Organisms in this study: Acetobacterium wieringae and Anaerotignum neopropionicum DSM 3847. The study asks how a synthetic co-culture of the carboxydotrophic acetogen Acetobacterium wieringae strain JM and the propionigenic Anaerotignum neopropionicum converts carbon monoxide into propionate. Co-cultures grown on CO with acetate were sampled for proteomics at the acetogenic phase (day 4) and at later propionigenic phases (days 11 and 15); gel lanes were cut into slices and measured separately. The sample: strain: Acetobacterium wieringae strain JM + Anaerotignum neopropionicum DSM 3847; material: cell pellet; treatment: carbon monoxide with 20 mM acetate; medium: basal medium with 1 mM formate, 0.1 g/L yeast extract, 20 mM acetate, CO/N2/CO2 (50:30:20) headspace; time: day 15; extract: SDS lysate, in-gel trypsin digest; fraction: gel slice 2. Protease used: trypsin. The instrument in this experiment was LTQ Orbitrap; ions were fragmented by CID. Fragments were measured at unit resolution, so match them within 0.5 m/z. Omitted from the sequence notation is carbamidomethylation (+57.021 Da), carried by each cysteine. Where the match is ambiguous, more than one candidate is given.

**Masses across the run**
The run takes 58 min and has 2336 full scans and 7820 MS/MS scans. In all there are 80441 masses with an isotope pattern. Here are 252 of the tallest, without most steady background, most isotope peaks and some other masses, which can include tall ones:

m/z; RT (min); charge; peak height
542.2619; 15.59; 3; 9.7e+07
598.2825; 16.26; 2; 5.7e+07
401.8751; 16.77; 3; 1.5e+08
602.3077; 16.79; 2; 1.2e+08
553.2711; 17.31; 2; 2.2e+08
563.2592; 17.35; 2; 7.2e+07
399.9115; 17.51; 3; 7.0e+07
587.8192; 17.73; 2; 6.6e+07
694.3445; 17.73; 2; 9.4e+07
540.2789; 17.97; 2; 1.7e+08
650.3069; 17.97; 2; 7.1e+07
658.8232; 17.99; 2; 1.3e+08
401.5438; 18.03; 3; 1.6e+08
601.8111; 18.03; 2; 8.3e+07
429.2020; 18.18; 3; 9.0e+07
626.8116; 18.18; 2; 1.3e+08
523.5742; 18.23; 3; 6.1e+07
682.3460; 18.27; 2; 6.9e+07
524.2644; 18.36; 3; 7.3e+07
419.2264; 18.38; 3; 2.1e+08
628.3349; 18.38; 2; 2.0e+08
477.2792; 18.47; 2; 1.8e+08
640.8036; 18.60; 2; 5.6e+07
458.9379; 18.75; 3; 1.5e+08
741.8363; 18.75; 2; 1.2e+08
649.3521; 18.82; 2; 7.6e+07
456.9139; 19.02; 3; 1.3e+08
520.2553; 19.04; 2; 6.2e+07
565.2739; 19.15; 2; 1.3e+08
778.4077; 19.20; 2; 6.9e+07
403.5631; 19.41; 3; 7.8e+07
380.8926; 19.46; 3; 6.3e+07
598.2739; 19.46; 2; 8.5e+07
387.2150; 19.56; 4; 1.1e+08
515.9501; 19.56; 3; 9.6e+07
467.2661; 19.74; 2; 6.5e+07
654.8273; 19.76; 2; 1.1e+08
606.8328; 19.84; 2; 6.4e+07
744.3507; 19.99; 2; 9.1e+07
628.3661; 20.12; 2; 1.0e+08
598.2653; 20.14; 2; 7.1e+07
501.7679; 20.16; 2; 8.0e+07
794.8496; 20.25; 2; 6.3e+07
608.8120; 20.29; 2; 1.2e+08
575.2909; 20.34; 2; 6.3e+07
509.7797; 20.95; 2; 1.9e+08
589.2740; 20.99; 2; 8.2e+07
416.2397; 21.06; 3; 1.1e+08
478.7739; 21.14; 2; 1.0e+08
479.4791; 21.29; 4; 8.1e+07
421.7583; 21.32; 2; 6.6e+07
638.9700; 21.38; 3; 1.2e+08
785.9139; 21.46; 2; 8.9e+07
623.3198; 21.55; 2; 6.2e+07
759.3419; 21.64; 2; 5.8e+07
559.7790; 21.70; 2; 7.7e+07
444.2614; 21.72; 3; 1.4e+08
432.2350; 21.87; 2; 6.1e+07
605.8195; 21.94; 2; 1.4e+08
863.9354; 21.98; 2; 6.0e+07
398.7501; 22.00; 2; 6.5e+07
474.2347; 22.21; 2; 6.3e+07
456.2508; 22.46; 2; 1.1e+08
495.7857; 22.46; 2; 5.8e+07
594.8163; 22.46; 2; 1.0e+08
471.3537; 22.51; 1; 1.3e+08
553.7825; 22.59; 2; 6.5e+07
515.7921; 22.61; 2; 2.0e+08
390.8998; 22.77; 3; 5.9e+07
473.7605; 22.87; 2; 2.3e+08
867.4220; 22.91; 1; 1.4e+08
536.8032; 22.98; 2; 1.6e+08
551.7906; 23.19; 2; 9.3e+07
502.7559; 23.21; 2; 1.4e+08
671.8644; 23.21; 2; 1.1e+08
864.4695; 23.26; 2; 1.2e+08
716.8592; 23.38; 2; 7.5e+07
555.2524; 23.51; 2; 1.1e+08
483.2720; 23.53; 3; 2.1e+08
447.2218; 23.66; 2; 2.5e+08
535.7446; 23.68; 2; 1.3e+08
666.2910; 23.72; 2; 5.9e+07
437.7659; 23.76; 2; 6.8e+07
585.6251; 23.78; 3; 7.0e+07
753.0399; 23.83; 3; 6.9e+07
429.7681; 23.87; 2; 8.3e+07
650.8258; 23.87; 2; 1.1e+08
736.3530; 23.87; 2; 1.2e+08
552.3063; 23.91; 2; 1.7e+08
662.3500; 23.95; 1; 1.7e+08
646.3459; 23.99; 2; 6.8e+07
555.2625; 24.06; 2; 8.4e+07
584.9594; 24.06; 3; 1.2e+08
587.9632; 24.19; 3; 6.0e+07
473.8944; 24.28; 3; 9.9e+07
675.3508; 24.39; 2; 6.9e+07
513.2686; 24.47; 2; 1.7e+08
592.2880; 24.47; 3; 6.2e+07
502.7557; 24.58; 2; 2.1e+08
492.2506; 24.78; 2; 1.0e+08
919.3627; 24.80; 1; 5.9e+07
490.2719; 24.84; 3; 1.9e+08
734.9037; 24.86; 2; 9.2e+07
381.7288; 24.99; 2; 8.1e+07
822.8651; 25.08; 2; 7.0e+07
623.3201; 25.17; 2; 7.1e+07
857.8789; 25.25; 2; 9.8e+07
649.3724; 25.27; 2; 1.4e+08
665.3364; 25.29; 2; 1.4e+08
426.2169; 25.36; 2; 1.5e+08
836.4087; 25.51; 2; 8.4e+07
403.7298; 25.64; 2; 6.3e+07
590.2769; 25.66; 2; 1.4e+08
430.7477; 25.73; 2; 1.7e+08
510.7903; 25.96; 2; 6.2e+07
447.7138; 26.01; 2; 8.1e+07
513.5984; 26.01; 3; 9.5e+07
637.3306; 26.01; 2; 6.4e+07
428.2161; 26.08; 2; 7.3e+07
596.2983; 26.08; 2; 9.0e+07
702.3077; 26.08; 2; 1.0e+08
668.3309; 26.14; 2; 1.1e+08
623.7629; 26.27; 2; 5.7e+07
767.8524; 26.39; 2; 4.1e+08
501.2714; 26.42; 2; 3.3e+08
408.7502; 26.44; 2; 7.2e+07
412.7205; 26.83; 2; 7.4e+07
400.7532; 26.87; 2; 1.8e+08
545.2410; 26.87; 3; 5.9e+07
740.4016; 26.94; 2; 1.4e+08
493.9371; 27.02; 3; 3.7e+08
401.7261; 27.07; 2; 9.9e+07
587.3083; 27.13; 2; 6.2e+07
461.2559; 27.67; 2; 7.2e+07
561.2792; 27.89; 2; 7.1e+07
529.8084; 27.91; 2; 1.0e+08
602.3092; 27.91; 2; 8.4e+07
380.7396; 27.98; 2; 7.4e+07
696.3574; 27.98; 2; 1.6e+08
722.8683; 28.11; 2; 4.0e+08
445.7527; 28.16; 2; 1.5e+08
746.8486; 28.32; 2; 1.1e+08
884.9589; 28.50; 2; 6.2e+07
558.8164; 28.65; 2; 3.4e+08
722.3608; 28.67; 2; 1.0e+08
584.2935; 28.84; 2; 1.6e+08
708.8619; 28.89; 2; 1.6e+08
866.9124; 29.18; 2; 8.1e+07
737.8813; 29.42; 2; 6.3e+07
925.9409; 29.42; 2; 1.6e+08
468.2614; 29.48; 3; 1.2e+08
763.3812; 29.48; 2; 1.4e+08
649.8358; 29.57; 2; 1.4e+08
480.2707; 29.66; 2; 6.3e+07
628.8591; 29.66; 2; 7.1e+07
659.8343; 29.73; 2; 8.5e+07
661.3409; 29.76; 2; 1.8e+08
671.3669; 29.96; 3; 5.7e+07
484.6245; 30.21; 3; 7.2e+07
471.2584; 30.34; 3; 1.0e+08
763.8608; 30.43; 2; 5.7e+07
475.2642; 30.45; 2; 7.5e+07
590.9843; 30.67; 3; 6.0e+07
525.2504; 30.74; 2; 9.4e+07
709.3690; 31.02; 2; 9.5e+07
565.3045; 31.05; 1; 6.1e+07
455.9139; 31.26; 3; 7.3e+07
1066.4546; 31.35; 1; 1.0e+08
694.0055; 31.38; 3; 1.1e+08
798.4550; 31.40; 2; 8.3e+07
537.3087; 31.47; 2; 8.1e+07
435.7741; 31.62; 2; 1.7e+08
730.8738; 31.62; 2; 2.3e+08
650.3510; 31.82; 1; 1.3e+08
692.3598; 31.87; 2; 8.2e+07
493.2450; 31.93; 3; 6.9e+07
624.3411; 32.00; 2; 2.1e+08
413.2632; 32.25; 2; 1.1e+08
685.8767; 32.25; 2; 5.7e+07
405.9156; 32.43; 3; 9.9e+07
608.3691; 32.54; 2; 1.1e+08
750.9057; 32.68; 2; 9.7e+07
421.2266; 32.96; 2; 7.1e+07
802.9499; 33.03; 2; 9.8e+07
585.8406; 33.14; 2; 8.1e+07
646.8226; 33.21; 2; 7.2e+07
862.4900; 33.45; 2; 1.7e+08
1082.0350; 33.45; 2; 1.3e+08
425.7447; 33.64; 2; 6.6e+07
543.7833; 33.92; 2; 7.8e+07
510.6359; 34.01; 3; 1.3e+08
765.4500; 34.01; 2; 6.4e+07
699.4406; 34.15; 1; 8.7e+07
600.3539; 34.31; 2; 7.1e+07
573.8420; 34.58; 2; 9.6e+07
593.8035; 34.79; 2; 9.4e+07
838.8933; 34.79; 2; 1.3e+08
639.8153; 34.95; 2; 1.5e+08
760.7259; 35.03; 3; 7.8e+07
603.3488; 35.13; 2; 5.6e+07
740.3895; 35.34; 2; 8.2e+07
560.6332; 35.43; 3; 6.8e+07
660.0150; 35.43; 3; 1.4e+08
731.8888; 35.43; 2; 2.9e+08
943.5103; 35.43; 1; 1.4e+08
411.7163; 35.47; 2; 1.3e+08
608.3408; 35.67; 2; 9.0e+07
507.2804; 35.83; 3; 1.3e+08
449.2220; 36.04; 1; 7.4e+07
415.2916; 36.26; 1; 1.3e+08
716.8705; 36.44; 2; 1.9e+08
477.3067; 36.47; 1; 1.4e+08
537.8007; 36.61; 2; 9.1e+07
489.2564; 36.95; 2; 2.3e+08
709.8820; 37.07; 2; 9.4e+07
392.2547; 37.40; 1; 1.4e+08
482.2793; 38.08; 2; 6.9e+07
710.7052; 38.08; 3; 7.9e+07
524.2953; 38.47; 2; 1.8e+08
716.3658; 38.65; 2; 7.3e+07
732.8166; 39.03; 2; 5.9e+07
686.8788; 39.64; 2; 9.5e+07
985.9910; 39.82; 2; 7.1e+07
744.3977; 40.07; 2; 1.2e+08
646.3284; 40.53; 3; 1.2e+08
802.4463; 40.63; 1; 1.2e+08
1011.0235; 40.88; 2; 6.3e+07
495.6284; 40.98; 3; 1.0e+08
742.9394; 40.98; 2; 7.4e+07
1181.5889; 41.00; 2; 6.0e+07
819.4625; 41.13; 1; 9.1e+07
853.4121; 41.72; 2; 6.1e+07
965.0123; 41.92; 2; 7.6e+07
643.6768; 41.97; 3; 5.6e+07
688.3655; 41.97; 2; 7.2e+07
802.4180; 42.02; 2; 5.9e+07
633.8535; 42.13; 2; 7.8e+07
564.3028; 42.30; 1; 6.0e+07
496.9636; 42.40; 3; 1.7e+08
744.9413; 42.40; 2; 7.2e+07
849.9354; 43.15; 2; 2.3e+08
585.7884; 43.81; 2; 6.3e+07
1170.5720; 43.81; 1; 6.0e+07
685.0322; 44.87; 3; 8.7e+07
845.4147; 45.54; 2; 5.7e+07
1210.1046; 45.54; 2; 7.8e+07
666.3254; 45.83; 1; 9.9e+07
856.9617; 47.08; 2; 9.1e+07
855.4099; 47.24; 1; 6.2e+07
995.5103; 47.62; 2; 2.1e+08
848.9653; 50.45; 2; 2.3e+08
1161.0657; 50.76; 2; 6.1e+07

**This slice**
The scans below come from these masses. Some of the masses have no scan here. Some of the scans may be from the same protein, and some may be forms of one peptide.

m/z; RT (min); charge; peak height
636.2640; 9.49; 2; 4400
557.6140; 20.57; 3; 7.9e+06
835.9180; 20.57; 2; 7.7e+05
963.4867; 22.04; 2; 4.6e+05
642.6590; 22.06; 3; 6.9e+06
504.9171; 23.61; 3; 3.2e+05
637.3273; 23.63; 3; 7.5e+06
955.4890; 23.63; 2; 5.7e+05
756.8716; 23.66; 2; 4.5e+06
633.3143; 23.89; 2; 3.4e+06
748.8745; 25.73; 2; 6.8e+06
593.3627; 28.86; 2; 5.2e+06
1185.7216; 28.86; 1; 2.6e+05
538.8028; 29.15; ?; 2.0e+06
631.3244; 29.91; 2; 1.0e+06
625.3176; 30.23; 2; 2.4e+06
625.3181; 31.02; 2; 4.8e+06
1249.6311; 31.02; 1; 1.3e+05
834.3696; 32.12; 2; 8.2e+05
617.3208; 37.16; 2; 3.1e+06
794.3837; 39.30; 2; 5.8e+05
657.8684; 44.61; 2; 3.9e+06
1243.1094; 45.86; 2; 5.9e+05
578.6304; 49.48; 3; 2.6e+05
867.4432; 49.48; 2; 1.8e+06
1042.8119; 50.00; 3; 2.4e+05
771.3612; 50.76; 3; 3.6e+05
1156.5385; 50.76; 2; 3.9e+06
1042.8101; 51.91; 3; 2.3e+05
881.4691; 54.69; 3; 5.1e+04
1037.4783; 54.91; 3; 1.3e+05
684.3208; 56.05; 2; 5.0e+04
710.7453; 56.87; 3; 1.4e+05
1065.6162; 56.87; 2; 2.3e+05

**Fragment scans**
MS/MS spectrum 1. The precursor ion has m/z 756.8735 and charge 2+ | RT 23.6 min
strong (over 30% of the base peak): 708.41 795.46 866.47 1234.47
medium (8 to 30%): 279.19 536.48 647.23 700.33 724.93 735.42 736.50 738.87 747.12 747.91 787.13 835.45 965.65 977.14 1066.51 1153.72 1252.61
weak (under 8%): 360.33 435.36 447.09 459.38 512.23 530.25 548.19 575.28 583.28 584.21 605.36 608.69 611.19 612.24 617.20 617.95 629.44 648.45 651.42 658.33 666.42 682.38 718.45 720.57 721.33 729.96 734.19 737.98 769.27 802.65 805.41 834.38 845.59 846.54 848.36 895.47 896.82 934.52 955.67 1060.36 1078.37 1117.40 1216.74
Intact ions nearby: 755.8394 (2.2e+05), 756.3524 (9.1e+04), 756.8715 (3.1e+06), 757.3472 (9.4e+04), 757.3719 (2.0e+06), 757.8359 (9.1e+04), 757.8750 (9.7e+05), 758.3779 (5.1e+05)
Proposed sequence: IM[+15.9949]VSTVASGDTRPY 99%
Interpreted peaks:
279.19  y2
435.36  y3
536.48  y4
651.42  y5
708.41  y6
795.46  y7
866.47  y8
965.65  y9
1066.51  y10
1153.72  y11
1252.61  y12
360.33  b3
548.19  b5
647.23  b6
718.45  b7
805.41  b8
1234.47  b12
848.36  y8-H2O
530.25  b5-H2O
629.44  b6-H2O
1216.74  b12-H2O
700.33  b7-H2O or y13++
747.91  p-H2O++

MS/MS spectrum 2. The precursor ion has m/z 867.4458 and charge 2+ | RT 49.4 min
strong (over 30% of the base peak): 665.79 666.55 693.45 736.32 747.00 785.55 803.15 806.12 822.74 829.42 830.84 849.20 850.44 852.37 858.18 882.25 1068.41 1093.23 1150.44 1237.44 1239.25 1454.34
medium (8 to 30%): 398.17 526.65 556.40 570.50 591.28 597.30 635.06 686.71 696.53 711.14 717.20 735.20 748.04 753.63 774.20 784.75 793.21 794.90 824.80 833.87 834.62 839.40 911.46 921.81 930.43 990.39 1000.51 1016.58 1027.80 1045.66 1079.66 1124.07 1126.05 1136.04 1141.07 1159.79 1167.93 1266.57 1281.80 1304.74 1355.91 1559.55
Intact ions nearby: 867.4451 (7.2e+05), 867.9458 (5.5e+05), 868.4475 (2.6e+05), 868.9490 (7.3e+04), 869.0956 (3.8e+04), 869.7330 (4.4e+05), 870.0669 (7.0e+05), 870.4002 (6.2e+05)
Proposed sequence: AGIPEVVSVGALDM[+15.9949]VNF 99%
Interpreted peaks:
882.25  y8
1068.41  y10
1266.57  y12
852.37  b9
735.20  b8-H2O
858.18  p-H2O++

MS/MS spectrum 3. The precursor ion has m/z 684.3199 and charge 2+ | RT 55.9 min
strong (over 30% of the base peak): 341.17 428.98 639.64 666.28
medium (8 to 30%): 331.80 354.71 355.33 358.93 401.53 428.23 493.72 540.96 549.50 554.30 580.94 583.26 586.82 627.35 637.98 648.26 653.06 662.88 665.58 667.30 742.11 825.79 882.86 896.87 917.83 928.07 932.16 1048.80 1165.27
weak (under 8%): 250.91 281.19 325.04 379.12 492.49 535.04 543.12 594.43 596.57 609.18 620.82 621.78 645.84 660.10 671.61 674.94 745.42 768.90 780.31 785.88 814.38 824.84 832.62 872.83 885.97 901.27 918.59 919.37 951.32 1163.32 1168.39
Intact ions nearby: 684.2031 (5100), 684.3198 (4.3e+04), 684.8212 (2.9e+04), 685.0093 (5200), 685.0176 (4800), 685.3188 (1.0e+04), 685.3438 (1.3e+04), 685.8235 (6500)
Proposed sequence: CPADVAAEFFGLA 45%
Interpreted peaks:
554.30  y5
543.12  b5
814.38  b8
1165.27  b11

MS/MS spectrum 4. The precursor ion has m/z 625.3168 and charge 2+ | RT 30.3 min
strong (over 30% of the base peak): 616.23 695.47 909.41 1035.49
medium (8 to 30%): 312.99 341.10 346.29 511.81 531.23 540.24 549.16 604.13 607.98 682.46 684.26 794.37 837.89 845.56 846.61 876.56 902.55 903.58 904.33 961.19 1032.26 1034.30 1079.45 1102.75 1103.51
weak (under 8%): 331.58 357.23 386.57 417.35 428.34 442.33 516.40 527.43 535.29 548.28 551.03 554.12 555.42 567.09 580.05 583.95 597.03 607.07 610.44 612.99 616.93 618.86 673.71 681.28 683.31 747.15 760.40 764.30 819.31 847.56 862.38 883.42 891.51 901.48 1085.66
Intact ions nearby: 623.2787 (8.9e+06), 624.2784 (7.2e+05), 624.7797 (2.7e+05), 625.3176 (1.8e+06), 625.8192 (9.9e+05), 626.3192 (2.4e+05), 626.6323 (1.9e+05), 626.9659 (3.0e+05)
Proposed sequence: GLGIDVM[+15.9949]MAGAAK 98%
Interpreted peaks:
346.29  y4
417.35  y5
548.28  y6
695.47  y7
794.37  y8
909.41  y9
511.81  y10++
1079.45  y11
540.24  y11++
341.10  b4
555.42  b6
904.33  b9
961.19  b10
1032.26  b11
891.51  y9-H2O
684.26  b7-H2O
428.34  a5
531.23  y6-NH3 or y11-H2O++
616.23  p-H2O++

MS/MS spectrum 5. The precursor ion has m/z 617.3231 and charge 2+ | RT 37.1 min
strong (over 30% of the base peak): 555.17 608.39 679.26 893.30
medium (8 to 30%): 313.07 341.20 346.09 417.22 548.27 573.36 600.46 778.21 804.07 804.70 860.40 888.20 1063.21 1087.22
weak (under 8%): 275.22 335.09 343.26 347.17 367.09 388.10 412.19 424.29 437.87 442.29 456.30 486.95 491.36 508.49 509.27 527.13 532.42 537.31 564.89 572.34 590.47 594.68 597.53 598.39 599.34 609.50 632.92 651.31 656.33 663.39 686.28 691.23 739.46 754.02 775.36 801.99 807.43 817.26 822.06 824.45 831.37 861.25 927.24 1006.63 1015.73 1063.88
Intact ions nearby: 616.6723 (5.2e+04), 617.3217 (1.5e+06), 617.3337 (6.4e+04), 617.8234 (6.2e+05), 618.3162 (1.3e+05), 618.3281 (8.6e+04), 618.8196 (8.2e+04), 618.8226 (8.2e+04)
Compared with scan 4, this peptide measures about 15.99 Da lighter. Shared peaks include scan 4's b4, b6, y4, y5 and y6. Shifted by that mass: that scan's b9 to 888.20, y7 to 679.26, y8 to 778.21, y9 to 893.30, y11 to 1063.21.
Proposed sequence: GLGIDVMMAGAAK 99%
Interpreted peaks:
346.09  y4
417.22  y5
548.27  y6
679.26  y7
778.21  y8
893.30  y9
1063.21  y11
341.20  b4
456.30  b5
555.17  b6
686.28  b7
817.26  b8
888.20  b9
1087.22  b12
537.31  b6-H2O
927.24  b10-H2O
313.07  a4
860.40  a9
608.39  p-H2O++

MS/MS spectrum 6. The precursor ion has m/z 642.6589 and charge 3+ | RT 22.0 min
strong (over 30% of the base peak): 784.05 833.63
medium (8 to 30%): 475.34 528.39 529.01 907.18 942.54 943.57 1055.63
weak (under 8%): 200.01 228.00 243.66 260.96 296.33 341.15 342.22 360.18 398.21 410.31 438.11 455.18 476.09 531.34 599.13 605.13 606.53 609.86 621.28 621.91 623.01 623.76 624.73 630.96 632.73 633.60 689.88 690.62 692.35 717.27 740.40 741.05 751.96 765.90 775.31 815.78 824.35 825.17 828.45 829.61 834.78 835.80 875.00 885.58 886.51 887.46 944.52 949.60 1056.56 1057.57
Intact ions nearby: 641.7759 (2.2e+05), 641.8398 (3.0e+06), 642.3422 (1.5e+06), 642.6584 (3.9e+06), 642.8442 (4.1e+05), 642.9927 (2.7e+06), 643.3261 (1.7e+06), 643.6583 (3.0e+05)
Proposed sequence: IM[+15.9949]VSTVASGDTRPYVGEK 90%
Interpreted peaks:
949.60  y8
475.34  y8++
689.88  y13++
740.40  y14++
784.05  y15++
833.63  y16++
907.18  y17++
260.96  b2
360.18  b3

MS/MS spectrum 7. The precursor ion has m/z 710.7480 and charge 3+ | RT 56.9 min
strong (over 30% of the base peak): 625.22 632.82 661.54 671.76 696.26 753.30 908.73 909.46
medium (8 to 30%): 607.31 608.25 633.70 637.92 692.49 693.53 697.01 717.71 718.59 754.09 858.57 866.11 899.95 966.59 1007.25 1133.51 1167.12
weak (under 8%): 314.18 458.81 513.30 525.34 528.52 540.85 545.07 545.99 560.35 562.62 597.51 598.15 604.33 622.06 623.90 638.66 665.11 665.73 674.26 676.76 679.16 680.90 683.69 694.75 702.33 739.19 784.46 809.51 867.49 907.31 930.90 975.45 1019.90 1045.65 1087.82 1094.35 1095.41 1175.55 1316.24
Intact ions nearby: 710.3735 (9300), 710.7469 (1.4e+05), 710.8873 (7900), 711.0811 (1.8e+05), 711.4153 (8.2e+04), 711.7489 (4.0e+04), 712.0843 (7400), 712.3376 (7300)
Proposed sequence: ENRIPEILDLAGIAPITPVV 99%
Interpreted peaks:
314.18  y3
625.22  y6
696.26  y7
809.51  y8
513.30  b4
739.19  b6
540.85  b9++
632.82  b11++
661.54  b12++
717.71  b13++
753.30  b14++
858.57  b16++
908.73  b17++
1007.25  b19++
607.31  y6-H2O
1175.55  b10-H2O
899.95  b17-H2O++
866.11  y9 or y17++

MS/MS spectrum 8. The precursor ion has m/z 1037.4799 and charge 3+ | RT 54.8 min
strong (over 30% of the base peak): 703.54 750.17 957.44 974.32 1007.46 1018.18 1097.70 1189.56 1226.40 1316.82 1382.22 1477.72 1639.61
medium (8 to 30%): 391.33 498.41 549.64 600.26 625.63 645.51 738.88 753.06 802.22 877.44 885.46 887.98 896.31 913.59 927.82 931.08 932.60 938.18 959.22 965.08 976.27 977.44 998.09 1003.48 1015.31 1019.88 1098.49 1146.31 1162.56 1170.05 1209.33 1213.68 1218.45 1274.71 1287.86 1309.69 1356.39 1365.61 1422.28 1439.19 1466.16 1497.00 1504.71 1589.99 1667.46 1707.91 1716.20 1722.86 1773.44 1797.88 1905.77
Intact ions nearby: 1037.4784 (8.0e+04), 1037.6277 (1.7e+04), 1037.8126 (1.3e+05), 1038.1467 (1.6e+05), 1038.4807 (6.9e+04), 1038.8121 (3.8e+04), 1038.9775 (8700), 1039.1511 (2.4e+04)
Proposed sequence: ANIDDQVELVEMDTDINDEAFALAMAEK 90%
Interpreted peaks:
1309.69  y12
877.44  y16++
1007.46  y18++
885.46  b8
1097.70  b10
1226.40  b11
1189.56  b21++
1316.82  b24++

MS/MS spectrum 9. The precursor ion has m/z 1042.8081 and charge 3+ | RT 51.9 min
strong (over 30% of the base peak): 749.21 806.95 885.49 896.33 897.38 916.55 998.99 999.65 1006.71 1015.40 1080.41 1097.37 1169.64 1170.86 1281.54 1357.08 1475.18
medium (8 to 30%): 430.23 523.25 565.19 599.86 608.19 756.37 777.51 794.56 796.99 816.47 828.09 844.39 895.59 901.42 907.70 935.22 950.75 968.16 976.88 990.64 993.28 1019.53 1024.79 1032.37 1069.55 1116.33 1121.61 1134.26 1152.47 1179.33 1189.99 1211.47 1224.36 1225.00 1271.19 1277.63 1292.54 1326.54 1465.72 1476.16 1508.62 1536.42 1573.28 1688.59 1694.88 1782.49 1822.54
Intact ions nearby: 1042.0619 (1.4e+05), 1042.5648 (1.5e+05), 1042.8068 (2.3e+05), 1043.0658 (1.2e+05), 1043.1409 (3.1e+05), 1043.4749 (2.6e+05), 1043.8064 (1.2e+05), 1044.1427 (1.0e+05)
Against scan 8, the neutral mass is about 15.98 Da heavier. The peaks in common include that scan's b10 and b21++. Shifted by that mass, divided by the ion's charge: that scan's y16++ to 885.49, y18++ to 1015.40.
Proposed sequence: ANIDDQVELVEMDTDINDEAFALAM[+15.9949]AEK 90%
Interpreted peaks:
565.19  y5
749.21  y7
896.33  y8
1211.47  y11
777.51  y14++
828.09  y15++
885.49  y16++
950.75  y17++
1015.40  y18++
1121.61  y20++
1357.08  y24++
756.37  b7
1097.37  b10
1688.59  b15
901.42  b16++
1080.41  b19++
1116.33  b20++
1189.99  b21++
1225.00  b22++
1281.54  b23++
1069.55  a10

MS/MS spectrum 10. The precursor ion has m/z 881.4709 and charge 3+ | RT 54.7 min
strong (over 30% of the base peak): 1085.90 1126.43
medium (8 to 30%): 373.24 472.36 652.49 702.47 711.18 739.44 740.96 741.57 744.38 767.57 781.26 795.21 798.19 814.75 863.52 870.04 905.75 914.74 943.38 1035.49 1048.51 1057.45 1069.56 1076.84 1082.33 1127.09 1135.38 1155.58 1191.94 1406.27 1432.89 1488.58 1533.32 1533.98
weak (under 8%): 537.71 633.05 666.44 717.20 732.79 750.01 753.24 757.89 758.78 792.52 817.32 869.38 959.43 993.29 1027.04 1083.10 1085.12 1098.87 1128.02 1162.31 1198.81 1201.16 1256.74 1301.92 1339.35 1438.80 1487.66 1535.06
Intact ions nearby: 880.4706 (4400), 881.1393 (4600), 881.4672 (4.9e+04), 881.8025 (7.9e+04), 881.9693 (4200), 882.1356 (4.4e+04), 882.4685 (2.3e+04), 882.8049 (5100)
Proposed sequence: AGIPEVVSVGALDMVNFGAIETVPEK 90%
Interpreted peaks:
373.24  y3
472.36  y4
702.47  y6
943.38  y9
652.49  y12++
1201.16  y23++
666.44  b7
1438.80  b15
914.74  b19++
1035.49  b21++
1085.90  b22++
711.18  b15-H2O++
870.04  b18-H2O++
905.75  b19-H2O++
1126.43  b23-H2O++

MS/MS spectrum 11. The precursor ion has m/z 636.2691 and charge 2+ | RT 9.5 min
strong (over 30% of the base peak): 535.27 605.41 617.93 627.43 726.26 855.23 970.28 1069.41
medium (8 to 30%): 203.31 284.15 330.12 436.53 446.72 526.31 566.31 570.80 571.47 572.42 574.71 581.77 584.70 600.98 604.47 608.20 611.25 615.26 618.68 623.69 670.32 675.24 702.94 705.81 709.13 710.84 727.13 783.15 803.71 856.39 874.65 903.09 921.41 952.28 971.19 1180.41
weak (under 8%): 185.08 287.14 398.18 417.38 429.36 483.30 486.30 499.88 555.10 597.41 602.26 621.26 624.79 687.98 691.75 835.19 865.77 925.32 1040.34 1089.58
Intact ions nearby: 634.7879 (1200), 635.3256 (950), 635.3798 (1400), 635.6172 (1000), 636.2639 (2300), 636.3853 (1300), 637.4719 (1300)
Proposed sequence: TTVDECSQM[+15.9949]GK 99%
Interpreted peaks:
566.31  y5
726.26  y6
855.23  y7
970.28  y8
1069.41  y9
535.27  y9++
203.31  b2
417.38  b4
921.41  b8
952.28  y8-H2O
185.08  b2-H2O
284.15  b3-H2O
1040.34  a9
627.43  p-H2O++
727.13  y6 isotope
856.39  y7 isotope
971.19  y8 isotope

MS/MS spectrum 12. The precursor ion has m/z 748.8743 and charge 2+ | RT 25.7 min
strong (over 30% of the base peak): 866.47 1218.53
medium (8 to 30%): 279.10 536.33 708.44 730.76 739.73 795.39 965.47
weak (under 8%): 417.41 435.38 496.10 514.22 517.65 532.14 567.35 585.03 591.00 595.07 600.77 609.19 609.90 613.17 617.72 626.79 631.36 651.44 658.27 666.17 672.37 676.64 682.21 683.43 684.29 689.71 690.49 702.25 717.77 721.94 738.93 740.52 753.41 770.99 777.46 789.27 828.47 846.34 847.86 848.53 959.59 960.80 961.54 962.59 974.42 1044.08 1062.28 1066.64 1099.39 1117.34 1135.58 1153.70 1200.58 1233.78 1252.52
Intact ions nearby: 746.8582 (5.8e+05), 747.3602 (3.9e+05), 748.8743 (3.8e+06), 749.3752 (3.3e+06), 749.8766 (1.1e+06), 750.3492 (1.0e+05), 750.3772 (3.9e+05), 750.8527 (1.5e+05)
Relative to scan 1, this peptide measures about 16.00 Da lighter. Recurring here: scan 1's y5, y6, y7, y8, y9, y10, y11 and y12. Moved by the same mass: scan 1's b5 to 532.14, b6 to 631.36, b7 to 702.25, b8 to 789.27, b12 to 1218.53.
Proposed sequence: IMVSTVASGDTRPY 99%
Interpreted peaks:
279.10  y2
435.38  y3
536.33  y4
651.44  y5
708.44  y6
795.39  y7
866.47  y8
965.47  y9
1066.64  y10
1153.70  y11
1252.52  y12
626.79  y12++
532.14  b5
631.36  b6
702.25  b7
789.27  b8
961.54  b10
1218.53  b12
690.49  y6-H2O
848.53  y8-H2O
514.22  b5-H2O
684.29  b7-H2O
1200.58  b12-H2O
739.73  p-H2O++
962.59  b10 isotope

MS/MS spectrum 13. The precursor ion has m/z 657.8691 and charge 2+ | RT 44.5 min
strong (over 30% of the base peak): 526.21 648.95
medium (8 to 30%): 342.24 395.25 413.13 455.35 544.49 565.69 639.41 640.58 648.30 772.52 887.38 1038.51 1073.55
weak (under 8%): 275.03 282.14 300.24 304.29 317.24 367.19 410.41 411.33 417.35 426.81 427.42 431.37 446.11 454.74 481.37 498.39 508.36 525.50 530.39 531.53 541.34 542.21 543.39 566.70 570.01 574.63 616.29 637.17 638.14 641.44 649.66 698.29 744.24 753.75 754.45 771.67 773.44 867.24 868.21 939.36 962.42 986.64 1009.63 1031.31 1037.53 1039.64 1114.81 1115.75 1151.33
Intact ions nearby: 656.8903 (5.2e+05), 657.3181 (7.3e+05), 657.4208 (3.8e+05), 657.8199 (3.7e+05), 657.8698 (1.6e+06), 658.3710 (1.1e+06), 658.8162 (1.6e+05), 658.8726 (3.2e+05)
Proposed sequence: QLSVDDILNGIK 99%
Interpreted peaks:
317.24  y3
431.37  y4
544.49  y5
772.52  y7
887.38  y8
986.64  y9
1073.55  y10
543.39  b5
300.24  y3-NH3
413.13  y4-H2O
639.41  y6-H2O
410.41  b4-H2O
411.33  b4-NH3
1037.53  b10-H2O
1038.51  b10-NH3
526.21  b5-NH3 or y5-H2O
640.58  y6-NH3 or b6-H2O
648.95  p-H2O++
773.44  y7 isotope
1039.64  b10-NH3 isotope

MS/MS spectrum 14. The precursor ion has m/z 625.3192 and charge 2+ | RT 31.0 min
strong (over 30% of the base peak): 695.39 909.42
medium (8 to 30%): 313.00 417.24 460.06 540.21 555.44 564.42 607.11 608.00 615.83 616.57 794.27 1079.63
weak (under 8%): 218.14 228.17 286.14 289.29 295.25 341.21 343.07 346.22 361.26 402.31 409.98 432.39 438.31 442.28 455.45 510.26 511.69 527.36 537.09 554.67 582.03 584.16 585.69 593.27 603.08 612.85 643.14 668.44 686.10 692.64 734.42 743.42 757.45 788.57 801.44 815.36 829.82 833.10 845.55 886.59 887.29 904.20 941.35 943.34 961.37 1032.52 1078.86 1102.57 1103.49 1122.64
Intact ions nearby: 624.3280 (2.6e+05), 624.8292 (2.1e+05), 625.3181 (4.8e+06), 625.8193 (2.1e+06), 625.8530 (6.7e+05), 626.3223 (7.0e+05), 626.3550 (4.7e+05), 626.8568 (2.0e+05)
The same precursor as scan 4. A modification may sit on another residue here, which would move the fragments between the two sites. Shared peaks include that scan's b11, y4, y5, y7, y8, y9, y11 and y11++.
Proposed sequence: GLGIDVMM[+15.9949]AGAAK 98%
Interpreted peaks:
218.14  y2
289.29  y3
346.22  y4
417.24  y5
564.42  y6
695.39  y7
794.27  y8
909.42  y9
1079.63  y11
540.21  y11++
228.17  b3
341.21  b4
555.44  b6
961.37  b10
1032.52  b11
1103.49  b12
438.31  b5-H2O
668.44  b7-H2O
815.36  b8-H2O
527.36  a6
616.57  p-H2O++

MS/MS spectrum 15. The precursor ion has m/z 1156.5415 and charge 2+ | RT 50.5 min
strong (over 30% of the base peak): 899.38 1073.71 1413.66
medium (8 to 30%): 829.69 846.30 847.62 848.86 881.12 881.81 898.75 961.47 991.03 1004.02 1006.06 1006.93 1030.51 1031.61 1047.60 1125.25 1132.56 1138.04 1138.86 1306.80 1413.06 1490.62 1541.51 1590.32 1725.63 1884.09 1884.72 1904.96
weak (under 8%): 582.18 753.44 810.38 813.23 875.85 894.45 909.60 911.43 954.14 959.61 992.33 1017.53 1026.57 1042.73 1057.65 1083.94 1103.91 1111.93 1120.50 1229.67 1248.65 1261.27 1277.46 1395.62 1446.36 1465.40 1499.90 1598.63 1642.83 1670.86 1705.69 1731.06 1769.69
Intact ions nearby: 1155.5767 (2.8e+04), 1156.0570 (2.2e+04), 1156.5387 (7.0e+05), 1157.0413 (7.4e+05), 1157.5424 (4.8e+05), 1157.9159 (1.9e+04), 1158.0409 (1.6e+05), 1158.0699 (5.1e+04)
Proposed sequence: GVSAIDVEGAPFYGPEEDAELF 90%
Interpreted peaks:
1413.66  y12
1541.51  y14
1670.86  y15
1769.69  y16
1884.72  y17
899.38  b10
1306.80  b13
1904.96  b19
1395.62  y12-H2O
753.44  b8-H2O
810.38  b9-H2O

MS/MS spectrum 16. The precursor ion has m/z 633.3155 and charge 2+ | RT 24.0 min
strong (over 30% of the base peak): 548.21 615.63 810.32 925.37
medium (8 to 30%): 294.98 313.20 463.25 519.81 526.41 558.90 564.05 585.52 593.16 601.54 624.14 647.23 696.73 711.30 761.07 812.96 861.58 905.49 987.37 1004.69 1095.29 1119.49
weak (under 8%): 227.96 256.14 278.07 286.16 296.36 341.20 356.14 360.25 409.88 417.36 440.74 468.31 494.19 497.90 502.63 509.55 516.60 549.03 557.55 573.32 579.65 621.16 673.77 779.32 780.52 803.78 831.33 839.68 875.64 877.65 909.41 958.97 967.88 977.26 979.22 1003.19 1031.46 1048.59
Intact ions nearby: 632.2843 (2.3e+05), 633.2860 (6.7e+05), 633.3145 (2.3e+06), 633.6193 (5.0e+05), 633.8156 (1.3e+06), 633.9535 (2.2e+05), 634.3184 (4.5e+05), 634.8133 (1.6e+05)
Compared with scan 14, this peptide measures about 15.99 Da heavier. Shared peaks include that scan's b3 and b4. Shifted by that mass: scan 14's b10 to 977.26, b12 to 1119.49, y7 to 711.30, y8 to 810.32, y9 to 925.37.
Proposed sequence: GLGIDVM[+15.9949]M[+15.9949]AGAAK 99%
Interpreted peaks:
711.30  y7
356.14  y7++
810.32  y8
925.37  y9
463.25  y9++
519.81  y10++
548.21  y11++
227.96  b3
341.20  b4
977.26  b10
1119.49  b12
831.33  b8-H2O
313.20  a4
624.14  p-H2O++

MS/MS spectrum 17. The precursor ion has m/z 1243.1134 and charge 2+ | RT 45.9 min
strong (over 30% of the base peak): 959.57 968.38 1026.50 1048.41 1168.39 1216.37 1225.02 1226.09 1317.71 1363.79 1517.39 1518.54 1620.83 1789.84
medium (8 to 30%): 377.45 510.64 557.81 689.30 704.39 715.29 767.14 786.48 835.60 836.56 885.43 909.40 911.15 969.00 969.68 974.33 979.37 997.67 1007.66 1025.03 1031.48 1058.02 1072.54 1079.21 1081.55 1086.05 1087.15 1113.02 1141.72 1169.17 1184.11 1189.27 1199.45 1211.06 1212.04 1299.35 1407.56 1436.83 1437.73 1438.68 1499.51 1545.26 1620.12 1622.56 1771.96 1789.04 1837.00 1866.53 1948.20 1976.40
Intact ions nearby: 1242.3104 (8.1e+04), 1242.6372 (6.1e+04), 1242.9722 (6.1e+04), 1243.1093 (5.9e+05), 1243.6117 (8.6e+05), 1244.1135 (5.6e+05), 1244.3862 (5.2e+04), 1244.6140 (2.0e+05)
Proposed sequence: ELYDQGKVDGVISLGGSAGTTIGTF 90%
Interpreted peaks:
767.14  y8
911.15  y10
968.38  y11
1081.55  y12
1168.39  y13
1837.00  y20
1048.41  b9
1317.71  b12
1789.84  b18
1025.03  b21++
689.30  b6-NH3
1031.48  b9-NH3

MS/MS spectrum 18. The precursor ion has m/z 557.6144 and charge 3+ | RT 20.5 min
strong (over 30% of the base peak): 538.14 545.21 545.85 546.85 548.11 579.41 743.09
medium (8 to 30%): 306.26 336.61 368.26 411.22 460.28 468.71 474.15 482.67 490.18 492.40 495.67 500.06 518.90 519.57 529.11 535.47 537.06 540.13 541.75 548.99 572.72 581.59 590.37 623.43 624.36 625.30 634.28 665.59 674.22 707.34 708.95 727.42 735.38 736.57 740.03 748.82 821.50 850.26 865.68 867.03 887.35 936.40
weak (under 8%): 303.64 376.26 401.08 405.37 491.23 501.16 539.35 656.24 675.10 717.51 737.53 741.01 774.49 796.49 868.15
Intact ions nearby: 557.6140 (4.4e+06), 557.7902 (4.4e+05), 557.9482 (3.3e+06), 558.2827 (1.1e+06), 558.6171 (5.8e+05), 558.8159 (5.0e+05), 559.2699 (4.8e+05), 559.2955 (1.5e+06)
Proposed sequence: VHALNVTDNQSSVMR 99%
Interpreted peaks:
306.26  y2
405.37  y3
492.40  y4
579.41  y5
707.34  y6
821.50  y7
411.22  y7++
936.40  y8
468.71  y8++
519.57  y9++
535.47  b5
735.38  b7
368.26  b7++
482.67  b9++
590.37  b11++
748.82  b14++
634.28  b6 or b12++
736.57  b7 isotope

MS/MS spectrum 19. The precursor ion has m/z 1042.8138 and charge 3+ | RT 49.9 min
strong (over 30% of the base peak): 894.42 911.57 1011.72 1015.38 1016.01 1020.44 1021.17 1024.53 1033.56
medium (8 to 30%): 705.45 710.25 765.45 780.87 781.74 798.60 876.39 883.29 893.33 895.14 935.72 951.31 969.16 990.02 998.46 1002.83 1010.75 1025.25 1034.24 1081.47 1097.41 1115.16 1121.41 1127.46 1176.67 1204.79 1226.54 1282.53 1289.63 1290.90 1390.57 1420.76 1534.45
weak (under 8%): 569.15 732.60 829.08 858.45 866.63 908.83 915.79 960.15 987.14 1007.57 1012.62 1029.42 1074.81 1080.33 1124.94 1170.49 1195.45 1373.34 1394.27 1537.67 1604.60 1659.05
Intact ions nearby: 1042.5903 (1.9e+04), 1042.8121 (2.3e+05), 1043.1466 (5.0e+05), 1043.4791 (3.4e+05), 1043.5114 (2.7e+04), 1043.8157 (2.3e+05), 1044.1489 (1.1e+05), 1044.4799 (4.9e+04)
Same precursor as scan 9, but 2 min earlier. A modification may sit on another residue here, which would move the fragments between the two sites. Shared peaks include that scan's b10, y18++ and y20++.
Proposed sequence: ANIDDQVELVEM[+15.9949]DTDINDEAFALAMAEK 85%
Interpreted peaks:
1195.45  y11
1537.67  y14
1015.38  y18++
1121.41  y20++
998.46  b9
1097.41  b10
1226.54  b11
1289.63  b23++
1390.57  b25++
1115.16  b20-H2O++
951.31  y9 or y17++

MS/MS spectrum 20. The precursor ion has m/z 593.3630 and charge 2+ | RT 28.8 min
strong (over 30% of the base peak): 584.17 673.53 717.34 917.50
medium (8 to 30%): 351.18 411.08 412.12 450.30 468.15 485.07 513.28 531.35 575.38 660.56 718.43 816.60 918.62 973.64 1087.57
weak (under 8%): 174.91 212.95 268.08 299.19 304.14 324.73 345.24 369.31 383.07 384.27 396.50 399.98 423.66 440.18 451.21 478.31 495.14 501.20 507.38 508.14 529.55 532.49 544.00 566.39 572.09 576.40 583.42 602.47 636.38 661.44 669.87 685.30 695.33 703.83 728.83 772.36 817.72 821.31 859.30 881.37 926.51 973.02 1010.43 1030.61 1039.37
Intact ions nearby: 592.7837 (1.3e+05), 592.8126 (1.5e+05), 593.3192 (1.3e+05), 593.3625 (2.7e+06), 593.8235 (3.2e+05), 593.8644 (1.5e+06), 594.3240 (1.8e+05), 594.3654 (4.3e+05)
Proposed sequence: VINSVATGALLK 99%
Interpreted peaks:
501.20  y5
602.47  y6
673.53  y7
772.36  y8
973.64  y10
513.28  b5
685.30  b7
926.51  b10
495.14  b5-H2O
566.39  b6-H2O
299.19  a3

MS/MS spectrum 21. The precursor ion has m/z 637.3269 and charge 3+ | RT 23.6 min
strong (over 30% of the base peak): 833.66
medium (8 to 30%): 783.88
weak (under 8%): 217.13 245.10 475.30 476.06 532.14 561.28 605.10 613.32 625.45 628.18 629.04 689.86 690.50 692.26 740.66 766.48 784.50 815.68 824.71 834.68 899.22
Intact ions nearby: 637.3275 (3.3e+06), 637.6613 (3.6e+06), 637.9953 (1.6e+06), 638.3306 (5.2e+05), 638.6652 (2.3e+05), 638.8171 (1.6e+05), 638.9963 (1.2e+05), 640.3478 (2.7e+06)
Against scan 6, this peptide measures about 16.00 Da lighter. Recurring here: that scan's y8++, y13++, y14++, y15++ and y16++. Shifted by that mass, divided by the ion's charge: that scan's b2 to 245.10, y17++ to 899.22.
Proposed sequence: IMVSTVASGDTRPYVGEK 99%
Interpreted peaks:
692.26  y6
475.30  y8++
561.28  y10++
605.10  y11++
689.86  y13++
740.66  y14++
783.88  y15++
833.66  y16++
899.22  y17++
245.10  b2
217.13  a2

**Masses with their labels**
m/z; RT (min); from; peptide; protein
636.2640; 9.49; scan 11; TTVDECSQM[+15.9949]GK; Tm-1-like ATP-binding domain-containing protein (A0A1F2PK02)
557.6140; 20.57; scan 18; VHALNVTDNQSSVMR; yitJ
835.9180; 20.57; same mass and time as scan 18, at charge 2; VHALNVTDNQSSVMR; yitJ
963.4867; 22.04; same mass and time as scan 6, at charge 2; IM[+15.9949]VSTVASGDTRPYVGEK; Tm-1-like ATP-binding domain-containing protein (A0A1F2PK02)
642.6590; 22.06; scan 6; IM[+15.9949]VSTVASGDTRPYVGEK; Tm-1-like ATP-binding domain-containing protein (A0A1F2PK02)
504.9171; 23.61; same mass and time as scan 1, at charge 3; IM[+15.9949]VSTVASGDTRPY; Tm-1-like ATP-binding domain-containing protein (A0A1F2PK02)
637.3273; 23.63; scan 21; IMVSTVASGDTRPYVGEK; Tm-1-like ATP-binding domain-containing protein (A0A1F2PK02)
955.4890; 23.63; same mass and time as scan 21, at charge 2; IMVSTVASGDTRPYVGEK; Tm-1-like ATP-binding domain-containing protein (A0A1F2PK02)
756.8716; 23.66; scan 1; IM[+15.9949]VSTVASGDTRPY; Tm-1-like ATP-binding domain-containing protein (A0A1F2PK02)
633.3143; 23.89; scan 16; GLGIDVM[+15.9949]M[+15.9949]AGAAK; Tm-1-like ATP-binding domain-containing protein (A0A1F2PK02)
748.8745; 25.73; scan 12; IMVSTVASGDTRPY; Tm-1-like ATP-binding domain-containing protein (A0A1F2PK02)
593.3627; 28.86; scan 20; VINSVATGALLK; 2-oxoacid:acceptor oxidoreductase subunit alpha (A0ABY6HD09)
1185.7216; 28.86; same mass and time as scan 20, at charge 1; VINSVATGALLK; 2-oxoacid:acceptor oxidoreductase subunit alpha (A0ABY6HD09)
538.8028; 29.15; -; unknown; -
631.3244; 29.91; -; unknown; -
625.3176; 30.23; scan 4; GLGIDVM[+15.9949]MAGAAK; Tm-1-like ATP-binding domain-containing protein (A0A1F2PK02)
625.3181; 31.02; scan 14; GLGIDVMM[+15.9949]AGAAK; Tm-1-like ATP-binding domain-containing protein (A0A1F2PK02)
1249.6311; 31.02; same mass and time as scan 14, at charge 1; GLGIDVMM[+15.9949]AGAAK; Tm-1-like ATP-binding domain-containing protein (A0A1F2PK02)
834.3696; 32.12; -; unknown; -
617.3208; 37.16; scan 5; GLGIDVMMAGAAK; Tm-1-like ATP-binding domain-containing protein (A0A1F2PK02)
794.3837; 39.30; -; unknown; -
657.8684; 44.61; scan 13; QLSVDDILNGIK; 2-oxoacid:acceptor oxidoreductase subunit alpha (A0ABY6HD09)
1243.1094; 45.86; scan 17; ELYDQGKVDGVISLGGSAGTTIGTF; Tm-1-like ATP-binding domain-containing protein (A0A1F2PK02)
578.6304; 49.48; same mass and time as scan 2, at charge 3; AGIPEVVSVGALDM[+15.9949]VNF; Tm-1-like ATP-binding domain-containing protein (A0A1F2PK02)
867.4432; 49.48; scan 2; AGIPEVVSVGALDM[+15.9949]VNF; Tm-1-like ATP-binding domain-containing protein (A0A1F2PK02)
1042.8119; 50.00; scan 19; ANIDDQVELVEM[+15.9949]DTDINDEAFALAMAEK; Tm-1-like ATP-binding domain-containing protein (A0A1F2PK02)
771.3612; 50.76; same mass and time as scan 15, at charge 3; GVSAIDVEGAPFYGPEEDAELF; Tm-1-like ATP-binding domain-containing protein (A0A1F2PK02)
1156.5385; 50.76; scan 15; GVSAIDVEGAPFYGPEEDAELF; Tm-1-like ATP-binding domain-containing protein (A0A1F2PK02)
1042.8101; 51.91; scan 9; ANIDDQVELVEMDTDINDEAFALAM[+15.9949]AEK; Tm-1-like ATP-binding domain-containing protein (A0A1F2PK02)
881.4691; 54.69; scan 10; AGIPEVVSVGALDMVNFGAIETVPEK; Tm-1-like ATP-binding domain-containing protein (A0A1F2PK02)
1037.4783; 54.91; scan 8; ANIDDQVELVEMDTDINDEAFALAMAEK; Tm-1-like ATP-binding domain-containing protein (A0A1F2PK02)
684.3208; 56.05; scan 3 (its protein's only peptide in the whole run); CPADVAAEFFGLA (only a guess); Phosphomethylpyrimidine synthase (A0A1F2PC39), if the peptide is right (rests on one peptide)
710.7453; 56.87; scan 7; ENRIPEILDLAGIAPITPVV; yitJ
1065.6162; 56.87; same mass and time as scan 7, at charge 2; ENRIPEILDLAGIAPITPVV; yitJ

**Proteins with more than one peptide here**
- Scans 1, 2, 4, 5, 6, 8, 9, 10, 11, 12, 14, 15, 16, 17, 19 and 21: 9 peptides of Tm-1-like ATP-binding domain-containing protein (ACWI_08340, A0A1F2PK02, Acetobacterium wieringae). These scans cover residues 71-83, 87-111, 123-140, 268-293, 311-321, 342-363 and 368-395 of its 405 residues.
- Scans 7 and 18: 2 peptides of Methylenetetrahydrofolate reductase (yitJ, A0A1F2PCV5, Acetobacterium wieringae). These scans cover residues 41-55 and 281-300 of its 300 residues.
- Scans 13 and 20: 2 peptides of 2-oxoacid:acceptor oxidoreductase subunit alpha (LNN31_16635, A0ABY6HD09, Acetobacterium wieringae). These scans cover residues 119-130 and 542-553 of its 559 residues.